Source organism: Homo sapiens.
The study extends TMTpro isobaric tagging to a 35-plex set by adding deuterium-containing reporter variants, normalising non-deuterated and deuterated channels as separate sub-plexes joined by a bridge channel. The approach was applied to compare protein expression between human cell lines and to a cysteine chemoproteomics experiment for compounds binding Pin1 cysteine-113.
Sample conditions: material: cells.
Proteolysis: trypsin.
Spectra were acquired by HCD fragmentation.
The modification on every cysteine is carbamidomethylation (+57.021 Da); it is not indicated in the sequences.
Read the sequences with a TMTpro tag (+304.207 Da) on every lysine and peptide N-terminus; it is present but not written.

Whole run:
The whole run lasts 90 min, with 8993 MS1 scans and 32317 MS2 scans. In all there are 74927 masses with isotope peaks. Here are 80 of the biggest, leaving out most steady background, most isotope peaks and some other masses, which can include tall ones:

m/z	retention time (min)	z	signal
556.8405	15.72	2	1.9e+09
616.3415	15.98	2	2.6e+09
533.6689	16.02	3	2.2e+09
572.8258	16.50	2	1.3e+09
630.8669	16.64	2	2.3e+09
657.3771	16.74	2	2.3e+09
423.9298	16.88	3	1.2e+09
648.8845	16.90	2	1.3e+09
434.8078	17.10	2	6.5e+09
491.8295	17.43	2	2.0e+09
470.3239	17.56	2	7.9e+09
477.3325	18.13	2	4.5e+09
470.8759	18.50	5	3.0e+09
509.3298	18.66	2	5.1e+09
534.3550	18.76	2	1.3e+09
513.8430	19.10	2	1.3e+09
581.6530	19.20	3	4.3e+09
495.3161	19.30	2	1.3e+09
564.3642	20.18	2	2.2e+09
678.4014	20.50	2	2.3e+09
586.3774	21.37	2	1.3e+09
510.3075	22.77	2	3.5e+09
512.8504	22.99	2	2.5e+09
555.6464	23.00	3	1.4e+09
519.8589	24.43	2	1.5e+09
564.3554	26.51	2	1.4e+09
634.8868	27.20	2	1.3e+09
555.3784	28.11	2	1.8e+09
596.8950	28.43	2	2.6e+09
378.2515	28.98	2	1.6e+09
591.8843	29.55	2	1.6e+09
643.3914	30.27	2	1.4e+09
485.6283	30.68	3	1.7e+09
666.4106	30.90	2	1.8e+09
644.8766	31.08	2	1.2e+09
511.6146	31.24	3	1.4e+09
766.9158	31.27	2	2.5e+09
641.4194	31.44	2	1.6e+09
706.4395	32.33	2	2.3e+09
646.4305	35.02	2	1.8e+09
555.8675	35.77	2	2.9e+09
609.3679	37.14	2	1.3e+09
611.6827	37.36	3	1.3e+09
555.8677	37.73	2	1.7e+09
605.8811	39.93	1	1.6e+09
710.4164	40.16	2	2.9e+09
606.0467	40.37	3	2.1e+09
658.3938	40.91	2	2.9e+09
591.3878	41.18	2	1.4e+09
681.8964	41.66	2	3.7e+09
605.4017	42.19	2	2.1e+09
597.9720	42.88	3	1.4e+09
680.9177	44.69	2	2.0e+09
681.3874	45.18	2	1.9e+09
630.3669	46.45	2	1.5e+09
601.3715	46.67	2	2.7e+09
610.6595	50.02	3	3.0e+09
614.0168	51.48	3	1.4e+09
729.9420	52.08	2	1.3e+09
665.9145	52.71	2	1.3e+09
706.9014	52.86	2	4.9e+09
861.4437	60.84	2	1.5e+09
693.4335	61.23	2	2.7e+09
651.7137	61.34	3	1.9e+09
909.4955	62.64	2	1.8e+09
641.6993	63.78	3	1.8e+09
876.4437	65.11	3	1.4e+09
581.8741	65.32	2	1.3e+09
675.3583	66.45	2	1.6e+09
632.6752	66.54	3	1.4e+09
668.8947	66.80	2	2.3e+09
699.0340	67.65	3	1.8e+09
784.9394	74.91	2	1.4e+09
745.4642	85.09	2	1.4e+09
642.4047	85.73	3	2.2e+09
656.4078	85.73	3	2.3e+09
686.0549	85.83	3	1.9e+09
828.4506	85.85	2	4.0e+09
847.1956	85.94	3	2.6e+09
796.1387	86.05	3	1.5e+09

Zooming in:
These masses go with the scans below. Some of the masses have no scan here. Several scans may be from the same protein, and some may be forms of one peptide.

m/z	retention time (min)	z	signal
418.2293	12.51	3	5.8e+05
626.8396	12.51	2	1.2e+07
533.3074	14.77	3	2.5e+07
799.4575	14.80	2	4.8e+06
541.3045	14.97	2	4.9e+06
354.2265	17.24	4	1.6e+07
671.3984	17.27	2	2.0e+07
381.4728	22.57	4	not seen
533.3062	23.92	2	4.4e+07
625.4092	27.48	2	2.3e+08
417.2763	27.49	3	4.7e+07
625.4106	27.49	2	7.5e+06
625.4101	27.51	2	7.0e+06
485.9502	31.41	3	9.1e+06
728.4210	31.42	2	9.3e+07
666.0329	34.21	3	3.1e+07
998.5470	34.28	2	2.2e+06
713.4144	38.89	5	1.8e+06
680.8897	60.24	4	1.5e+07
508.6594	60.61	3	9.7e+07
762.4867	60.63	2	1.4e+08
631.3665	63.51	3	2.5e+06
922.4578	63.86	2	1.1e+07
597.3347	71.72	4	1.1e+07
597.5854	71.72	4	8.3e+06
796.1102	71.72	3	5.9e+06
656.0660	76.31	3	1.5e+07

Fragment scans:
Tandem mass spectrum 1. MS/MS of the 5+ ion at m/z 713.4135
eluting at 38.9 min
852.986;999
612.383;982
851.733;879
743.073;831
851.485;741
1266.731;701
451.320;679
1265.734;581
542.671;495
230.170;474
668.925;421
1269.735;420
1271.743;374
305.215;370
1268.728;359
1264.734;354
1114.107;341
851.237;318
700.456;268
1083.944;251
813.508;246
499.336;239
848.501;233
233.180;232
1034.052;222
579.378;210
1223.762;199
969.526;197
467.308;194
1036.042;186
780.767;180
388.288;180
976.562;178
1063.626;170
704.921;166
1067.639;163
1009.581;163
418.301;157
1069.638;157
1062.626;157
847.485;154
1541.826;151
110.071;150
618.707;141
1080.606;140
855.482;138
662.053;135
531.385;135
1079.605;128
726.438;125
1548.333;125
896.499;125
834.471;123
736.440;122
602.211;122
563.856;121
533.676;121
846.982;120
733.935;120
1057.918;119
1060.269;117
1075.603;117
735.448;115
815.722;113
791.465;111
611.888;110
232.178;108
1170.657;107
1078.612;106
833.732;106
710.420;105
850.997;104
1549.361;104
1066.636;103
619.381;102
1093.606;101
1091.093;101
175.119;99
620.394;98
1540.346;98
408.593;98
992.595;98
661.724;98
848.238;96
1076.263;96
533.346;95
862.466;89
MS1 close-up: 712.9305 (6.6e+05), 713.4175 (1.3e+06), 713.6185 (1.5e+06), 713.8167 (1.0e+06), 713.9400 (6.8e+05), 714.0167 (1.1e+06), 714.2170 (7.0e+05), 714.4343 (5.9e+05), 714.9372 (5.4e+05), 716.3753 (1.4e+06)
Possible identities:
1. KETKPEPMEEDLPENKK (prob. 0.99)
Source protein: Stress-induced-phosphoprotein 1 (STIP1, P31948)
Fragment assignments: {"tag ion": 305.215, "y5^3": 408.593, "y1": 451.320, "b4^3": 467.308, "y3^2": 499.336, "b6^3": 542.671, "y4^2": 563.856, "int. PMEED": 602.211, "y5^2": 612.383, "b8^3": 618.707, "b9^3": 661.724, "b9^3 iso1": 662.053, "y6^2": 668.925, "b4^2": 700.456, "y7^2": 726.438, "b11^3": 743.073, "b12^3": 780.767, "b6^2": 813.508, "y9^2": 855.482, "y11^2": 969.526, "y12^2": 1034.052, "b11^2": 1114.107, "b12^2": 1170.657, "y5": 1223.762}

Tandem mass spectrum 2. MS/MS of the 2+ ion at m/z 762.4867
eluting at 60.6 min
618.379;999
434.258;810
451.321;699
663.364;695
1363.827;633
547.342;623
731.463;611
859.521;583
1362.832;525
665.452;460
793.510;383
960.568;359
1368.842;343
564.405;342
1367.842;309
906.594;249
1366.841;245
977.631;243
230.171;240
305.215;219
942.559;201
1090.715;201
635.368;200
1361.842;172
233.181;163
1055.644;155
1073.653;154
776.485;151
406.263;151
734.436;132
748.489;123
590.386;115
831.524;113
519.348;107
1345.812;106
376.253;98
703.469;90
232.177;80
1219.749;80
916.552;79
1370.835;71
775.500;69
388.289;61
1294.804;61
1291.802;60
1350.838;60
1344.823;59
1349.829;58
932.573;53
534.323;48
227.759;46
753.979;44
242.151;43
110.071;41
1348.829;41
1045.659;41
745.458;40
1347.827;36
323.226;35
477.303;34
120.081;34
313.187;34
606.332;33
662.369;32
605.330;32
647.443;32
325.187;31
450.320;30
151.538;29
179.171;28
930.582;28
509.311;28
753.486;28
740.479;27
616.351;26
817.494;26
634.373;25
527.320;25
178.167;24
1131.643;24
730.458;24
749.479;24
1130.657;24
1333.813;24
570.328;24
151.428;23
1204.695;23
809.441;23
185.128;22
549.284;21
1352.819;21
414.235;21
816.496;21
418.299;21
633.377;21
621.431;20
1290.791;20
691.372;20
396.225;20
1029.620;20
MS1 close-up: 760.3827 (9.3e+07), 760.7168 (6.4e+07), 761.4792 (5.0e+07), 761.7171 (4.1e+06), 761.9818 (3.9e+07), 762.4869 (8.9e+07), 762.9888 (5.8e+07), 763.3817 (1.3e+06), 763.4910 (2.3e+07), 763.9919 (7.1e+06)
Possible identities:
1. ELALQTLK (prob. 0.99)
Source protein: ATP-dependent RNA helicase DDX54 (DDX54, Q8TDD1)
Fragment assignments: {"int. LA": 185.128, "int. LQ": 242.151, "tag ion": 305.215, "int. ALQ": 313.187, "a1": 406.263, "int. ALQT": 414.235, "b1": 434.258, "y1": 451.321, "a2": 519.348, "b2": 547.342, "y2": 564.405, "a3": 590.386, "b3": 618.379, "y3-H2O": 647.443, "y3": 665.452, "a4": 703.469, "b4": 731.463, "p-H2O^2": 753.486, "p-NH3^2": 753.979, "y4-H2O": 775.500, "y4-NH3": 776.485, "y4": 793.510, "a5": 831.524, "b5": 859.521, "y5": 906.594, "a6": 932.573, "b6-H2O": 942.559, "b6": 960.568, "y6": 977.631, "a7": 1045.659, "b7-H2O": 1055.644, "b7": 1073.653, "y7": 1090.715}

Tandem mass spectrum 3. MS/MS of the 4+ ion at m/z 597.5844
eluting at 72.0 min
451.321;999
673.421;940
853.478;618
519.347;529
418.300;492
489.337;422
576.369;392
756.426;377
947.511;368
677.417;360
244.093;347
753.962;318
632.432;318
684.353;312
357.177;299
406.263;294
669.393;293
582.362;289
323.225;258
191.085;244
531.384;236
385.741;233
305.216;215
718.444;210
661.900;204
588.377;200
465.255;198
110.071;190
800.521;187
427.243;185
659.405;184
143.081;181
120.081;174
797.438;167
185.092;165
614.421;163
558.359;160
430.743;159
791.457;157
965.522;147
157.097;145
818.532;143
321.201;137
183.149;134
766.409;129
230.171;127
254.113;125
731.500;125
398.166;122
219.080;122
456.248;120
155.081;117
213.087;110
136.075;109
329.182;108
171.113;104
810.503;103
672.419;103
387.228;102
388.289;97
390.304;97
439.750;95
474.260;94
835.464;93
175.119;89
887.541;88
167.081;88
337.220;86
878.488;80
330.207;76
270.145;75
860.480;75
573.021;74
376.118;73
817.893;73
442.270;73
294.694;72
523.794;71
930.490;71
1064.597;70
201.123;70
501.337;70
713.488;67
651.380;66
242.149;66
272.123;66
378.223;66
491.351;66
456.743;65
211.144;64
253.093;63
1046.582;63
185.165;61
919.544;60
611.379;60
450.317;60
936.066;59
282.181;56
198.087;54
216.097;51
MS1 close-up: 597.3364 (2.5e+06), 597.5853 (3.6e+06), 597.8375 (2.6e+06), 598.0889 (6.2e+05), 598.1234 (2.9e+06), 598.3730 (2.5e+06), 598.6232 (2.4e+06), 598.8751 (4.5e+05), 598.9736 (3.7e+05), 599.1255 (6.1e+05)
Possible identities:
1. LASTNSSVLGADLPSSMK via the M+1 peak (prob. 0.99)
Source protein: Treacle protein (TCOF1, Q13428)
Fragment assignments: {"int. LGA": 242.149, "int. GAD": 244.093, "int. PSS-H2O": 254.113, "int. PSS": 272.123, "tag ion": 305.216, "int. LGAD": 357.177, "a1": 390.304, "b1": 418.300, "y5^2": 427.243, "y1": 451.321, "b2": 489.337, "b3-H2O": 558.359, "b3": 576.369, "y2": 582.362, "y3-H2O": 651.380, "b4-H2O": 659.405, "y3": 669.393, "b4": 677.417, "y4": 756.426, "b5": 791.457, "y5-H2O": 835.464, "y5": 853.478, "b6-H2O": 860.480, "b6": 878.488, "b7-H2O": 947.511, "b7": 965.522, "b8-H2O": 1046.582, "b8": 1064.597}

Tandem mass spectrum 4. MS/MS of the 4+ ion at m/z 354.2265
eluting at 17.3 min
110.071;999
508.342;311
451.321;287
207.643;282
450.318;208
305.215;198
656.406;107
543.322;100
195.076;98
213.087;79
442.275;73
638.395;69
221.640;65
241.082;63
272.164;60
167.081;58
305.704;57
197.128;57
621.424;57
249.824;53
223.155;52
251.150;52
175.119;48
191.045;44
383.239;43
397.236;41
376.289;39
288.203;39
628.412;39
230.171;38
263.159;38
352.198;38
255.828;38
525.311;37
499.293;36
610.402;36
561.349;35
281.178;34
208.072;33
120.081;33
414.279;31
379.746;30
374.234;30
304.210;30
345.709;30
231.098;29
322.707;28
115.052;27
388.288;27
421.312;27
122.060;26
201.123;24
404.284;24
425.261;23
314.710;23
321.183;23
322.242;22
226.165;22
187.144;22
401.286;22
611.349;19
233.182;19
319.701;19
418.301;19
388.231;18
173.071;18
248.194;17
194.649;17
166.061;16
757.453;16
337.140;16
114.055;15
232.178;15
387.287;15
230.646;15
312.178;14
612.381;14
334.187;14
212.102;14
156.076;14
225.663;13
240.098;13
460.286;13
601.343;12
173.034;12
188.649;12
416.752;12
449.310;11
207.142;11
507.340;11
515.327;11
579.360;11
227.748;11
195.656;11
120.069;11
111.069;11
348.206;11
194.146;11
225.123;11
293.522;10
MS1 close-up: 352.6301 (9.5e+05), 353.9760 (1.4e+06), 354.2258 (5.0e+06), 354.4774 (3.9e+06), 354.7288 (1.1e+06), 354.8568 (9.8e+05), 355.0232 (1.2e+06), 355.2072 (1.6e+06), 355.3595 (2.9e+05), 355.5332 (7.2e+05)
Possible identities:
1. HTIHIGK (prob. 0.99)
Source protein: Cdc42 effector protein 3 (CDC42EP3, Q9UKI2)
Fragment assignments: {"H immonium": 110.071, "b1^2": 221.640, "int. IH-CO": 223.155, "y1^2": 226.165, "int. IH": 251.150, "b2-H2O^2": 263.159, "b2^2": 272.164, "tag ion": 305.215, "b3-H2O^2": 319.701, "int. TIH-H2O": 334.187, "int. TIH": 352.198, "y4^2": 379.746, "b4-H2O^2": 388.231, "b4^2": 397.236, "a1": 414.279, "b1": 442.275, "y1": 451.321, "y2": 508.342, "a2": 515.327, "b2-H2O": 525.311, "b2": 543.322, "y3": 621.424, "a3": 628.412, "b3-H2O": 638.395, "b3": 656.406}

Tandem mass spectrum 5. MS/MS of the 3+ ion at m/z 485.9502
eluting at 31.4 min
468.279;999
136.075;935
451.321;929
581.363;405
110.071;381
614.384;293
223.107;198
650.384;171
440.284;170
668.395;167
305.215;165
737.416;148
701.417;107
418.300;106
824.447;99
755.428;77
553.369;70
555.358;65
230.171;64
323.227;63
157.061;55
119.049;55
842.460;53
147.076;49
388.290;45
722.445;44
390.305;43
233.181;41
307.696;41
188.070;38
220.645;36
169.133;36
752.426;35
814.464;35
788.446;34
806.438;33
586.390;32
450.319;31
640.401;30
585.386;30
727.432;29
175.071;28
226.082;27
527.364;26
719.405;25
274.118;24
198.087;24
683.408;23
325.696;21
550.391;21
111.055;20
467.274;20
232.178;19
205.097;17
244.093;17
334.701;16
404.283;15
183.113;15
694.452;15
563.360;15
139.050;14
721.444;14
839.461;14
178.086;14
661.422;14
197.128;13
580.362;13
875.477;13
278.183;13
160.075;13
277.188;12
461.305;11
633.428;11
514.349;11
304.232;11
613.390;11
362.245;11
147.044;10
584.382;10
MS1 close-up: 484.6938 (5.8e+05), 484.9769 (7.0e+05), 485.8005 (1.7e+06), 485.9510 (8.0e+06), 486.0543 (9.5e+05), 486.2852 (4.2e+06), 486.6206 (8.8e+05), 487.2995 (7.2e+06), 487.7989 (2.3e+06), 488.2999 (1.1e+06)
Possible identities:
1. YISSSYK (prob. 0.99)
Source protein: ATP-dependent RNA helicase DDX54 (DDX54, Q8TDD1)
Fragment assignments: {"Y immonium": 136.075, "int. SS-CO": 147.076, "int. SS-H2O": 157.061, "int. SS": 175.071, "tag ion": 305.215, "y2^2": 307.696, "a1": 440.284, "y1": 451.321, "b1": 468.279, "a2": 553.369, "b2": 581.363, "y2": 614.384, "a3": 640.401, "b3-H2O": 650.384, "b3": 668.395, "y3-H2O": 683.408, "y3": 701.417, "a4": 727.432, "b4-H2O": 737.416, "b4": 755.428, "y4": 788.446, "a5": 814.464, "b5-H2O": 824.447, "b5": 842.460, "y5": 875.477}

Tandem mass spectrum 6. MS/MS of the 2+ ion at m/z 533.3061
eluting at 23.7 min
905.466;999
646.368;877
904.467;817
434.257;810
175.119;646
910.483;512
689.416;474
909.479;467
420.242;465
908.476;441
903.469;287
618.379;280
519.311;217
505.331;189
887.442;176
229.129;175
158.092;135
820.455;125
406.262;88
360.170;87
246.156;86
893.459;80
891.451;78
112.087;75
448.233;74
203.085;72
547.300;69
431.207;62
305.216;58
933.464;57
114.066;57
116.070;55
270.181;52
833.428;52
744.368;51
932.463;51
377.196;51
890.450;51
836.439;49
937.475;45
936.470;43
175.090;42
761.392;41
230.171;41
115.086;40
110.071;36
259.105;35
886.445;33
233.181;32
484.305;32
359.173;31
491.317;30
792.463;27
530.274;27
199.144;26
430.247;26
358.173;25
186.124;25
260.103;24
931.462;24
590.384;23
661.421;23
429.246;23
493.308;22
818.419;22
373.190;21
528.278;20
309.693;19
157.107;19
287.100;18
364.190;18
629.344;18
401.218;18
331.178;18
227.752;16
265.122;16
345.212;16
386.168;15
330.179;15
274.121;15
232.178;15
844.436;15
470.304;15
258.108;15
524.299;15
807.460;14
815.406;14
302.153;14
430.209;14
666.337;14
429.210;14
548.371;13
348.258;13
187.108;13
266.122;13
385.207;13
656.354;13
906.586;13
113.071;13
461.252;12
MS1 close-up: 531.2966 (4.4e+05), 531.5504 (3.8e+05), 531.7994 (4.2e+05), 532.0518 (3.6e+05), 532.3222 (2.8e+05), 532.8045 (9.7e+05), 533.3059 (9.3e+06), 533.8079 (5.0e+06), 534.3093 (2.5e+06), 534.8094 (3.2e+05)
Possible identities:
1. DVVAMAR (prob. 0.99)
Source protein: ATP-dependent RNA helicase DDX54 (DDX54, Q8TDD1) (or a close relative)
Fragment assignments: {"R-NH3 immonium": 112.087, "y1-H2O": 157.107, "y1-NH3": 158.092, "y1": 175.119, "y2-NH3": 229.129, "y2": 246.156, "int. VVA": 270.181, "int. AMA": 274.121, "int. VAM": 302.153, "tag ion": 305.216, "y3-NH3": 360.170, "int. VAMA": 373.190, "y3": 377.196, "int. VVAM": 401.218, "b1": 420.242, "y4-NH3": 431.207, "y4": 448.233, "a2": 491.317, "b2": 519.311, "p-H2O^2": 524.299, "y5-NH3": 530.274, "y5": 547.300, "a3": 590.384, "b3": 618.379, "y6-NH3": 629.344, "y6": 646.368, "a4": 661.421, "b4": 689.416, "a5": 792.463, "b5": 820.455}

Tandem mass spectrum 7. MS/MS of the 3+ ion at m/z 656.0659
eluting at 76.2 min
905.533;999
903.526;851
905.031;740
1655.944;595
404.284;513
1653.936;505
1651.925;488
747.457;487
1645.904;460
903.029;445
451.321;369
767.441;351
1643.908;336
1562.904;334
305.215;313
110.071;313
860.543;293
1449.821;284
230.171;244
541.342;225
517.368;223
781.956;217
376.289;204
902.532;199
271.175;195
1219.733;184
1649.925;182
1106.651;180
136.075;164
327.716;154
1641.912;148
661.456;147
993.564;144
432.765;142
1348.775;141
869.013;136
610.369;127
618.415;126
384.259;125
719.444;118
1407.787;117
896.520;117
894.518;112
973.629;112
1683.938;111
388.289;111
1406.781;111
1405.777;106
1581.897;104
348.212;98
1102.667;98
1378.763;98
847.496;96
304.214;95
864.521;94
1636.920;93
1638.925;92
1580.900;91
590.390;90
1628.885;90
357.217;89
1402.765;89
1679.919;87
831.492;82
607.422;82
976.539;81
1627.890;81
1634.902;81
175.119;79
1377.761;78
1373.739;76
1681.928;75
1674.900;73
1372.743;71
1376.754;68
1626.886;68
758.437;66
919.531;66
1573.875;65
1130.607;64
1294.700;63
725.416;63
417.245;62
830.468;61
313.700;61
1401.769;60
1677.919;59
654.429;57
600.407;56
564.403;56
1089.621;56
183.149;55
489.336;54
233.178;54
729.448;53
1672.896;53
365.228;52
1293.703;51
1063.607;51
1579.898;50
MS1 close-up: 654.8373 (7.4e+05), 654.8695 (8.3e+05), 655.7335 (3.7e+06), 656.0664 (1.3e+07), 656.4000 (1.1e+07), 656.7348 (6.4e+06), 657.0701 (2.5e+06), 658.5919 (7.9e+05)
Possible identities:
1. VLTELLEQERK (prob. 0.99)
Source protein: Treacle protein (TCOF1, Q13428)
Fragment assignments: {"y2^2": 304.214, "tag ion": 305.215, "a1": 376.289, "b1": 404.284, "y4^2": 432.765, "y1": 451.321, "b2": 517.368, "y2-NH3": 590.390, "b3-H2O": 600.407, "y2": 607.422, "y7^2": 610.369, "b3": 618.415, "y3-NH3": 719.444, "y9^2": 725.416, "b4-H2O": 729.448, "b4": 747.457, "b10^2": 758.437, "y10^2": 781.956, "y4-NH3": 847.496, "b5": 860.543, "y4": 864.521, "b6": 973.629, "y5-NH3": 976.539, "y5": 993.564, "y6-NH3": 1089.621, "b7": 1102.667, "y6": 1106.651, "y7": 1219.733, "y8": 1348.775, "y9": 1449.821, "y10": 1562.904}

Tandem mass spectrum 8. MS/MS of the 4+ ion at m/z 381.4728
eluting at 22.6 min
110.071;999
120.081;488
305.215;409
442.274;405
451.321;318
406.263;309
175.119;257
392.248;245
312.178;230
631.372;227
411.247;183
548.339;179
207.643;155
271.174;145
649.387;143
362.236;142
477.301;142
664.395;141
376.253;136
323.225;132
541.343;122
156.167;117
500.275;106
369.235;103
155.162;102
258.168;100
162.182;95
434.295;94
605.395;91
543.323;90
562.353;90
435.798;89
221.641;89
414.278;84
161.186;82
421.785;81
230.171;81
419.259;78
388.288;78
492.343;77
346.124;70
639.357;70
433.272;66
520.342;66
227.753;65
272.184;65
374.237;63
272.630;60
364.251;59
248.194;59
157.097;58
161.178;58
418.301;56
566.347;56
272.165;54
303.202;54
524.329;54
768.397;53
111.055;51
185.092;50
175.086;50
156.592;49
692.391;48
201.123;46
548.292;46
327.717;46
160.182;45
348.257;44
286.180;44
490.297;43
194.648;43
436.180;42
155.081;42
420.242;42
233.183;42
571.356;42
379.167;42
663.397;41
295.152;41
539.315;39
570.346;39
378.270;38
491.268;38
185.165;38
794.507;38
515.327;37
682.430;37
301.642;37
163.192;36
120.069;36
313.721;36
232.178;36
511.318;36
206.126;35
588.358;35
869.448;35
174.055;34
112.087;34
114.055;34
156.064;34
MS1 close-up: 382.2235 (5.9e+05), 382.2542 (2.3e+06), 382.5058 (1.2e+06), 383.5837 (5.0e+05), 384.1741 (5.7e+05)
Possible identities:
1. HVLTEDIVHR (prob. 0.99)
Source protein: PRELI domain-containing protein 1, mitochondrial (PRELID1, Q9Y255)
Fragment assignments: {"H immonium": 110.071, "R-NH3 immonium": 112.087, "y2^2": 156.592, "y1": 175.119, "y3^2": 206.126, "b1^2": 221.641, "b2^2": 271.174, "y2-NH3": 295.152, "tag ion": 305.215, "y2": 312.178, "b3^2": 327.717, "int. TED": 346.124, "b4-H2O^2": 369.235, "y3": 411.247, "a1": 414.278, "b1": 442.274, "b6-H2O^2": 491.268, "b6^2": 500.275, "y4": 524.329, "b2": 541.343, "y5": 639.357, "y6": 768.397, "y7": 869.448}

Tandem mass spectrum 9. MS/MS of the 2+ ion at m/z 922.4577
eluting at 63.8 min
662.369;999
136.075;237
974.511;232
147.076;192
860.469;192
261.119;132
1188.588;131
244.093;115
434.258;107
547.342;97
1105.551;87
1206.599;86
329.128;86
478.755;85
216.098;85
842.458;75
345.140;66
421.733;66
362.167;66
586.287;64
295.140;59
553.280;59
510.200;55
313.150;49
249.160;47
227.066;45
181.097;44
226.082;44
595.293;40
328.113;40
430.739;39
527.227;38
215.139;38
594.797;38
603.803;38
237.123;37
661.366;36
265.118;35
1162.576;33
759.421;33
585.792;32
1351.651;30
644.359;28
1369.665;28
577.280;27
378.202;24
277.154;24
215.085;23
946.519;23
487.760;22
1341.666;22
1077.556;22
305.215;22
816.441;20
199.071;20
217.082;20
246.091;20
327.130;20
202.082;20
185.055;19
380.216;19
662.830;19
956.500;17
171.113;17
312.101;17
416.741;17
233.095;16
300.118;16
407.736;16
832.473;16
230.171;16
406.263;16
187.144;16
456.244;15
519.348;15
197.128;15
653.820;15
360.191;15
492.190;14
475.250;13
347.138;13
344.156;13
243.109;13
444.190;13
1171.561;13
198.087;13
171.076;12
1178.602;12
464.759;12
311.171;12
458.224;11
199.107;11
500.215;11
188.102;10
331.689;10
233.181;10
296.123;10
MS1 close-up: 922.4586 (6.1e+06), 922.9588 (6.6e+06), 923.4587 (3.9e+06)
Possible identities:
1. ELDPTNMTYITNQ (prob. 0.99)
Source protein: Stress-induced-phosphoprotein 1 (STIP1, P31948)
Fragment assignments: {"Y immonium": 136.075, "y1": 147.076, "int. PT-CO": 171.113, "int. PT-H2O": 181.097, "int. IT-CO": 187.144, "int. TN-CO": 188.102, "int. IT-H2O": 197.128, "int. TN-H2O": 198.087, "int. PT": 199.107, "int. MT-H2O": 215.085, "int. IT": 215.139, "int. TN": 216.098, "int. MT": 233.095, "int. TY-CO": 237.123, "y2-H2O": 243.109, "y2-NH3": 244.093, "int. NM": 246.091, "int. YI-CO": 249.160, "y2": 261.119, "int. TY": 265.118, "int. YI": 277.154, "int. PTN-H2O": 295.140, "tag ion": 305.215, "int. PTN": 313.150, "int. TNM-H2O": 329.128, "y3-H2O": 344.156, "y3-NH3": 345.140, "int. TNM": 347.138, "int. TYI-H2O": 360.191, "y3": 362.167, "int. TYI": 378.202, "a1": 406.263, "b1": 434.258, "int. PTNM": 444.190, "y4-NH3": 458.224, "y4": 475.250, "int. NMTY": 510.200, "a2": 519.348, "b2": 547.342, "b3-H2O": 644.359, "b3": 662.369, "b4": 759.421, "a5": 832.473, "b5-H2O": 842.458, "b5": 860.469, "a6": 946.519, "b6-H2O": 956.500, "b6": 974.511, "a7": 1077.556, "b7": 1105.551, "a8": 1178.602, "b8-H2O": 1188.588, "b8": 1206.599, "a9": 1341.666, "b9-H2O": 1351.651, "b9": 1369.665}

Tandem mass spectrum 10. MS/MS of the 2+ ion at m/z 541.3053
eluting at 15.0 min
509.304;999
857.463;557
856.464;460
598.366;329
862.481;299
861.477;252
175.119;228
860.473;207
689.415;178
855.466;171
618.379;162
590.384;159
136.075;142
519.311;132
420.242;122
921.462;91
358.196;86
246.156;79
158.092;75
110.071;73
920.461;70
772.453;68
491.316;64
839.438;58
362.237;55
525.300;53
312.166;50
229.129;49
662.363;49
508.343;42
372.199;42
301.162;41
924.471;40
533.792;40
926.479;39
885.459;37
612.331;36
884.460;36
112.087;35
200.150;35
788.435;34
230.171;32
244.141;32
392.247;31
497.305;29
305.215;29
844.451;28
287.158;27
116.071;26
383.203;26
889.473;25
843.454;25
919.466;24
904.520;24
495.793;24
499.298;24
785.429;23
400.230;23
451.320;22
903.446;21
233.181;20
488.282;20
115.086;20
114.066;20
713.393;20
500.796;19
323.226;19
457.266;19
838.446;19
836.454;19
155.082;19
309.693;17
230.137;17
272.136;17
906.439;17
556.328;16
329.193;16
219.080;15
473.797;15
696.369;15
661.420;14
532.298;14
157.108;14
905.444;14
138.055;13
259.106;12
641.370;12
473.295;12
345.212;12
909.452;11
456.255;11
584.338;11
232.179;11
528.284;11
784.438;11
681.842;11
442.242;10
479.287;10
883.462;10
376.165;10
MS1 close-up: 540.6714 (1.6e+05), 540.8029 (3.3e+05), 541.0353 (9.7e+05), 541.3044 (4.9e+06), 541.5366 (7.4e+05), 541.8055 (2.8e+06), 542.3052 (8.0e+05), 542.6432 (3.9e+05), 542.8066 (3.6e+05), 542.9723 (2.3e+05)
Compared with scan 6, the neutral mass is about 16.00 Da heavier. Shared peaks include that scan's b1, b2, b3, b4, y1 and y2. Moved by the same mass: scan 6's b5 to 836.454, y6 to 662.363.
Possible identities:
1. DVVAM[Oxidation]AR (prob. 0.99)
Source protein: ATP-dependent RNA helicase DDX54 (DDX54, Q8TDD1) (or a close relative)
Fragment assignments: {"R-NH3 immonium": 112.087, "y1-H2O": 157.108, "y1-NH3": 158.092, "y1": 175.119, "y2-NH3": 229.129, "y2": 246.156, "tag ion": 305.215, "y3-CH4SO": 329.193, "y3-NH3": 376.165, "a1": 392.247, "y4-CH4SO": 400.230, "b1": 420.242, "a2": 491.316, "y5-CH4SO": 499.298, "p-CH4SO^2": 509.304, "b2": 519.311, "p-H2O^2": 532.298, "a3": 590.384, "y6-CH4SO": 598.366, "b3": 618.379, "a4": 661.420, "y6": 662.363, "b4": 689.415, "b5-CH4SO": 772.453, "b5": 836.454, "b6-H2O": 889.473}

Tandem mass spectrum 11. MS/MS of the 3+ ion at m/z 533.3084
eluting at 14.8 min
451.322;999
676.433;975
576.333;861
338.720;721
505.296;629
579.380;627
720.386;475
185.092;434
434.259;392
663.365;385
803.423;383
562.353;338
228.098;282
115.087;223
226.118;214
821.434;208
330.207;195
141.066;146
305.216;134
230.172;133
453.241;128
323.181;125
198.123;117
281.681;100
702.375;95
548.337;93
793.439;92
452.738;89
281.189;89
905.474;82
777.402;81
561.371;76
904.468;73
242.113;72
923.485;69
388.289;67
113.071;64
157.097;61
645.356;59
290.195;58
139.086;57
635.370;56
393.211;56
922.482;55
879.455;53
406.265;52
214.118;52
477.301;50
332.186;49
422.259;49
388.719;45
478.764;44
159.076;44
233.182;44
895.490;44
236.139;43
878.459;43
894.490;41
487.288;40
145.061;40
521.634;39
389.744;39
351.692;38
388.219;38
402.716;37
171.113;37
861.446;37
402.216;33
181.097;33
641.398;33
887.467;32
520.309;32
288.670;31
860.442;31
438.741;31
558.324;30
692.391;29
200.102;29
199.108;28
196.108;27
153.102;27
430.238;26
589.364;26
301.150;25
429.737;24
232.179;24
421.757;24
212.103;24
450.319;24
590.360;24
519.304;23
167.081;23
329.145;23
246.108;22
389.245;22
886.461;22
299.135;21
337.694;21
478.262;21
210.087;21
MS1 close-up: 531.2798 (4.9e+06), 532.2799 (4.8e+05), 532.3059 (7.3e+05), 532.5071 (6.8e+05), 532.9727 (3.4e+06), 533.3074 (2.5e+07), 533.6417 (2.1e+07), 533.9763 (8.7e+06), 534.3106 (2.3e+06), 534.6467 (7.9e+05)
Possible identities:
1. EAASGTTPQK (prob. 0.99)
Source protein: Treacle protein (TCOF1, Q13428)
Fragment assignments: {"int. AS-H2O": 141.066, "int. SG": 145.061, "int. AS": 159.076, "int. TP-CO": 171.113, "int. TP-H2O": 181.097, "int. PQ-CO": 198.123, "int. TP": 199.108, "int. PQ": 226.118, "int. SGT-H2O": 228.098, "int. SGT": 246.108, "y2-NH3^2": 281.681, "y2^2": 290.195, "tag ion": 305.216, "y3-NH3^2": 330.207, "y3^2": 338.720, "y4^2": 389.245, "a1": 406.265, "b1": 434.259, "y1": 451.322, "a2": 477.301, "b2-H2O": 487.288, "b2": 505.296, "a3": 548.337, "b3-H2O": 558.324, "y2-H2O": 561.371, "y2-NH3": 562.353, "b3": 576.333, "y2": 579.380, "a4": 635.370, "b4-H2O": 645.356, "b4": 663.365, "y3": 676.433, "a5": 692.391, "b5-H2O": 702.375, "b5": 720.386, "a6": 793.439, "b6-H2O": 803.423, "b6": 821.434, "a7": 894.490, "a7 iso1": 895.490, "b7-H2O": 904.468, "b7-H2O iso1": 905.474, "b7": 922.482}

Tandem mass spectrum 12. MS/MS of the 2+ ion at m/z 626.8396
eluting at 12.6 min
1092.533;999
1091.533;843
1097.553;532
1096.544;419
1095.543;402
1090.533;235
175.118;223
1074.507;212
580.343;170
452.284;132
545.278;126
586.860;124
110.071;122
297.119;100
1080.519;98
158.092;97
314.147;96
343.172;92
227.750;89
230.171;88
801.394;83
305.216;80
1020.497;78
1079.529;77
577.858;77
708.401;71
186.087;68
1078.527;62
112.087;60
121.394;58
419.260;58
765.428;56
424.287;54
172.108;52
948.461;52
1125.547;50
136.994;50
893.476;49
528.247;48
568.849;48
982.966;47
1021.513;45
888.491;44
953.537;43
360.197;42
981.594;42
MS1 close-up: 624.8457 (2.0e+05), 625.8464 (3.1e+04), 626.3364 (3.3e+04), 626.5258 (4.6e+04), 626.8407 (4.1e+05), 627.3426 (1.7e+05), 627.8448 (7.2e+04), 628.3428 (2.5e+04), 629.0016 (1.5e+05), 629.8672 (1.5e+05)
Possible identities:
1. FQQGQQGR (prob. 0.99)
Source protein: ATP-dependent RNA helicase DDX54 (DDX54, Q8TDD1)
Fragment assignments: {"R-NH3 immonium": 112.087, "y1-NH3": 158.092, "y1": 175.118, "tag ion": 305.216, "y3-NH3": 343.172, "y3": 360.197, "a1": 424.287, "b1": 452.284, "y5-NH3": 528.247, "y5": 545.278, "b2": 580.343, "b3": 708.401, "b4": 765.428, "y7": 801.394, "b5": 893.476}

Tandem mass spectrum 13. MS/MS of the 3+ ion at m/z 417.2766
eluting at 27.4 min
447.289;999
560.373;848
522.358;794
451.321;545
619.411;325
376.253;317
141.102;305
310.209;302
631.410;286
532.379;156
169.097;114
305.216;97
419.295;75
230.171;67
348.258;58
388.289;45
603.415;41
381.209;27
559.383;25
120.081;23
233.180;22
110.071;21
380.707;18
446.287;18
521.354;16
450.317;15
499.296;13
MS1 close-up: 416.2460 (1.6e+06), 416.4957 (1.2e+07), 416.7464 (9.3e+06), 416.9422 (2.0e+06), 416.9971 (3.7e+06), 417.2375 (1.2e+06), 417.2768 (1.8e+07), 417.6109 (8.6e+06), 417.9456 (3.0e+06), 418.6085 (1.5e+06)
Possible identities:
1. AALAPAK (prob. 0.99)
Source protein: Treacle protein (TCOF1, Q13428)
Fragment assignments: {"int. AP-CO": 141.102, "int. AP": 169.097, "tag ion": 305.216, "y3^2": 310.209, "a1": 348.258, "b1": 376.253, "a2": 419.295, "b2": 447.289, "y1": 451.321, "y2": 522.358, "a3": 532.379, "b3": 560.373, "a4": 603.415, "y3": 619.411, "b4": 631.410}

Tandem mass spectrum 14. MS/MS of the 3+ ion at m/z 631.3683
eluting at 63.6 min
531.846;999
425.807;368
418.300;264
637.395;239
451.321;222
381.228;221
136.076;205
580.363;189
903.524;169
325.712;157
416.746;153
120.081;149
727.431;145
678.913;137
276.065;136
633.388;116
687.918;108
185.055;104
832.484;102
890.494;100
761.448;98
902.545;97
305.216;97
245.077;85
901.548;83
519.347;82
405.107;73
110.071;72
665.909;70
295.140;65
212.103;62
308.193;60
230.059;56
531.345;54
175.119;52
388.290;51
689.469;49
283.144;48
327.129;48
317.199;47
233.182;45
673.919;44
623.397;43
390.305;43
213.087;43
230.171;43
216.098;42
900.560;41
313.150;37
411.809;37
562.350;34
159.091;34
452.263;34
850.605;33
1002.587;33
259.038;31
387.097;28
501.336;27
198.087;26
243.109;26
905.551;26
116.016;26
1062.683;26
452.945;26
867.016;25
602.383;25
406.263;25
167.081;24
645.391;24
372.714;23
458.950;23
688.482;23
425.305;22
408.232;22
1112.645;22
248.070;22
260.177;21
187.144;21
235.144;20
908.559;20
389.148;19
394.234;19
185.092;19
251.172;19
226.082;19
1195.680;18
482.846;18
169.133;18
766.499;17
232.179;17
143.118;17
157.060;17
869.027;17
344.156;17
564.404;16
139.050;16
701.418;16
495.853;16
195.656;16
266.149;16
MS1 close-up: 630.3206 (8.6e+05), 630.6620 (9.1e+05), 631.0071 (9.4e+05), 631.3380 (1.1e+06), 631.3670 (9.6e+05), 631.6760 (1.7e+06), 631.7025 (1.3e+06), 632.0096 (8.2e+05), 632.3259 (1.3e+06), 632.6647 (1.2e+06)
Possible identities:
1. ITNQAAVYFEK (prob. 0.90)
Source protein: Stress-induced-phosphoprotein 1 (STIP1, P31948)
Fragment assignments: {"F immonium": 120.081, "Y immonium": 136.076, "tag ion": 305.216, "int. TNQ": 344.156, "a1": 390.305, "b1": 418.300, "y1": 451.321, "b2-H2O": 501.336, "b2": 519.347, "y2-H2O": 562.350, "y2": 580.363, "b3": 633.388, "y3": 727.431, "b4": 761.448, "b5": 832.484, "y4": 890.494, "b6": 903.524, "b7": 1002.587}

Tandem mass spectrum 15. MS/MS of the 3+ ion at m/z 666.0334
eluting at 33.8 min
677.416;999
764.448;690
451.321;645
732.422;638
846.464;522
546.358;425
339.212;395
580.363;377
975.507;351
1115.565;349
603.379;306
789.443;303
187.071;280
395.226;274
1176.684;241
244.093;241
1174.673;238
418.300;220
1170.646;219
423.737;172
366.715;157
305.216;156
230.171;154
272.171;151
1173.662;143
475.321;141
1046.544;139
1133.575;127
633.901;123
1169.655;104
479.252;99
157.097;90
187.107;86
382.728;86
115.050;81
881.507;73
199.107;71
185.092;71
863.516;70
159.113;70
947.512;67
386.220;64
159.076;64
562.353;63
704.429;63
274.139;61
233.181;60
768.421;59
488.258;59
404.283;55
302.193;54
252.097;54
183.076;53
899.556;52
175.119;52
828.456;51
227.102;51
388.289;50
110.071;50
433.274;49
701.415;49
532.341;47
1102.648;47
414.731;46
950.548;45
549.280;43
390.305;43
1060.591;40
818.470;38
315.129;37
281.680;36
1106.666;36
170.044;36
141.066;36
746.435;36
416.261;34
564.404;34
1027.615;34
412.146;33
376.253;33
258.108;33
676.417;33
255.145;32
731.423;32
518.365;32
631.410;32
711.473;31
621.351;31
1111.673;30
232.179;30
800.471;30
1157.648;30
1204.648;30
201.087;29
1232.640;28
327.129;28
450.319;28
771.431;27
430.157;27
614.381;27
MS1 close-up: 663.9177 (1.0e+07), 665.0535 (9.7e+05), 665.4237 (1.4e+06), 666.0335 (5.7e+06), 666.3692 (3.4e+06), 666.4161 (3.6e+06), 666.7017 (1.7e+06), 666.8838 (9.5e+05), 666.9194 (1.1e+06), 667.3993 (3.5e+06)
Possible identities:
1. LGAGEGGEASVSPEK (prob. 0.99)
Source protein: Treacle protein (TCOF1, Q13428)
Fragment assignments: {"int. GG": 115.050, "int. AS-H2O": 141.066, "int. SP-CO": 157.097, "int. AS": 159.076, "int. SV-CO": 159.113, "int. EA-H2O": 183.076, "int. SP": 185.092, "int. GE": 187.071, "int. SV": 187.107, "int. PE-CO": 199.107, "int. EA": 201.087, "int. PE": 227.102, "int. GEG": 244.093, "int. AGE": 258.108, "int. SVS": 274.139, "y2-H2O^2": 281.680, "tag ion": 305.216, "int. GAGE": 315.129, "y3^2": 339.212, "y4^2": 382.728, "a1": 390.305, "b1": 418.300, "y1": 451.321, "b2": 475.321, "a3": 518.365, "b3": 546.358, "y2-H2O": 562.353, "y2": 580.363, "b4": 603.379, "y3": 677.416, "a5": 704.429, "b5": 732.422, "y4-H2O": 746.435, "y4": 764.448, "b6-H2O": 771.431, "b6": 789.443, "a7": 818.470, "b7-H2O": 828.456, "b7": 846.464, "y5": 863.516, "a8": 947.512, "y6": 950.548, "b8": 975.507, "b9": 1046.544, "b10-H2O": 1115.565, "b10": 1133.575, "a11": 1204.648, "b11": 1232.640}

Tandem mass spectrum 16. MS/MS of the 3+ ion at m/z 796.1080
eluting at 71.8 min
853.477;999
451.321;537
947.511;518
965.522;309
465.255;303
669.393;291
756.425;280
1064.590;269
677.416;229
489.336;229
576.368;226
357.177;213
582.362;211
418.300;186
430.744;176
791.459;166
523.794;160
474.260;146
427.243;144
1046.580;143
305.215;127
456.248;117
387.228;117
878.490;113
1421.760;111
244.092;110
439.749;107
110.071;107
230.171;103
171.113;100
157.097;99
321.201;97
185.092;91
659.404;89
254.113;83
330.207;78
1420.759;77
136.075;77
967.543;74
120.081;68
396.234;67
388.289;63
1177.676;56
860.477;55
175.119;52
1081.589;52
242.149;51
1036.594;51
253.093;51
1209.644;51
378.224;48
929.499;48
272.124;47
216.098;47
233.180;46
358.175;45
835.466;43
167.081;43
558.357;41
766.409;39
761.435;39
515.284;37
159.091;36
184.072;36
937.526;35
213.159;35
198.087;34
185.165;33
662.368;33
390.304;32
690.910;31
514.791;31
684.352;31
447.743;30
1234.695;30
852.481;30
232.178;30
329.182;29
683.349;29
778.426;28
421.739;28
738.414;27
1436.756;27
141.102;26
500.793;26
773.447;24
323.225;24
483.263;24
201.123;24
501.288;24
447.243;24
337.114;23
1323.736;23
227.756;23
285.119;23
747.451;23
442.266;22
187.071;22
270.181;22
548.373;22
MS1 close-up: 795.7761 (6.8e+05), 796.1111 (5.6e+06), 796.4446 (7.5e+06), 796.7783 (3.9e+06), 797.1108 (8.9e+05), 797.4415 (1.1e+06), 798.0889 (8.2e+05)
Possible identities:
1. LASTNSSVLGADLPSSMK (prob. 0.99)
Source protein: Treacle protein (TCOF1, Q13428)
Fragment assignments: {"int. PS-CO": 157.097, "int. PS-H2O": 167.081, "int. LG": 171.113, "int. PS": 185.092, "int. VL-CO": 185.165, "int. AD": 187.071, "int. TN-H2O": 198.087, "int. VL": 213.159, "int. TN": 216.098, "int. LGA": 242.149, "int. GAD": 244.092, "int. PSS-H2O": 254.113, "int. VLG": 270.181, "int. PSS": 272.124, "tag ion": 305.215, "int. LGAD": 357.177, "a1": 390.304, "b1": 418.300, "y5^2": 427.243, "y1": 451.321, "b2": 489.336, "a3": 548.373, "b3-H2O": 558.357, "b3": 576.368, "y2": 582.362, "b4-H2O": 659.404, "y3": 669.393, "b4": 677.416, "y4-H2O": 738.414, "y4": 756.425, "b5-H2O": 773.447, "b5": 791.459, "y5-H2O": 835.466, "y5": 853.477, "b6-H2O": 860.477, "b6": 878.490, "a7": 937.526, "b7-H2O": 947.511, "b7": 965.522, "a8": 1036.594, "b8-H2O": 1046.580, "b8": 1064.590, "y7": 1081.589, "b9": 1177.676, "y9": 1209.644, "b10": 1234.695, "b12": 1420.759, "b12 iso1": 1421.760}

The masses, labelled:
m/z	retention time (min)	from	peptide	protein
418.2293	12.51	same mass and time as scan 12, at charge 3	FQQGQQGR	DDX54
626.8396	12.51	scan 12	FQQGQQGR	DDX54
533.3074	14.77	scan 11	EAASGTTPQK	TCOF1
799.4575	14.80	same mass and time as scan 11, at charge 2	EAASGTTPQK	TCOF1
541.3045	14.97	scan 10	DVVAM[Oxidation]AR	DDX54 (or a close relative)
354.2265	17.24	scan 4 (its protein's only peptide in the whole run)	HTIHIGK	CDC42EP3 (rests on one peptide)
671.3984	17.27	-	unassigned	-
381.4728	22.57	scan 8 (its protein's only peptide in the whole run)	HVLTEDIVHR	PRELID1 (rests on one peptide)
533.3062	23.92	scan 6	DVVAMAR	DDX54 (or a close relative)
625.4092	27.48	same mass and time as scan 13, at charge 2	AALAPAK	TCOF1
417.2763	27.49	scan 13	AALAPAK	TCOF1
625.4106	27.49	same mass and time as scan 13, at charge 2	AALAPAK	TCOF1
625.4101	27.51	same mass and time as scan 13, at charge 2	AALAPAK	TCOF1
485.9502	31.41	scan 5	YISSSYK	DDX54
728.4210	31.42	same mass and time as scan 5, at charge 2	YISSSYK	DDX54
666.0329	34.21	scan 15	LGAGEGGEASVSPEK	TCOF1
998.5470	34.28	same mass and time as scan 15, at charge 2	LGAGEGGEASVSPEK	TCOF1
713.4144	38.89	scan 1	KETKPEPMEEDLPENKK	STIP1
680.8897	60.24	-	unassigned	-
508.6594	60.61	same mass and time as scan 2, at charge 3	ELALQTLK	DDX54
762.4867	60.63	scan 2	ELALQTLK	DDX54
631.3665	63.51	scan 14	ITNQAAVYFEK	STIP1
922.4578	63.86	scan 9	ELDPTNMTYITNQ	STIP1
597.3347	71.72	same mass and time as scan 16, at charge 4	LASTNSSVLGADLPSSMK	TCOF1
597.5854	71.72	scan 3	LASTNSSVLGADLPSSMK via the M+1 peak	TCOF1
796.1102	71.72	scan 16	LASTNSSVLGADLPSSMK	TCOF1
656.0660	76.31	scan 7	VLTELLEQERK	TCOF1

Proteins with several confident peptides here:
- Scans 1, 9 and 14: 3 peptides of Stress-induced-phosphoprotein 1 (STIP1, P31948). These scans cover residues 207-223 and 253-272 of its 543 residues.
- Scans 2, 5, 6, 10 and 12: 4 peptides of ATP-dependent RNA helicase DDX54 (DDX54, Q8TDD1). These scans cover residues 135-141, 177-184, 604-611 and 758-764 of its 881 residues. 1 of the peptides could also come from a close relative.
- Scans 3, 7, 11, 13, 15 and 16: 5 peptides of Treacle protein (TCOF1, Q13428). These scans cover residues 105-122, 898-904, 1264-1273, 1318-1328 and 1367-1381 of its 1488 residues.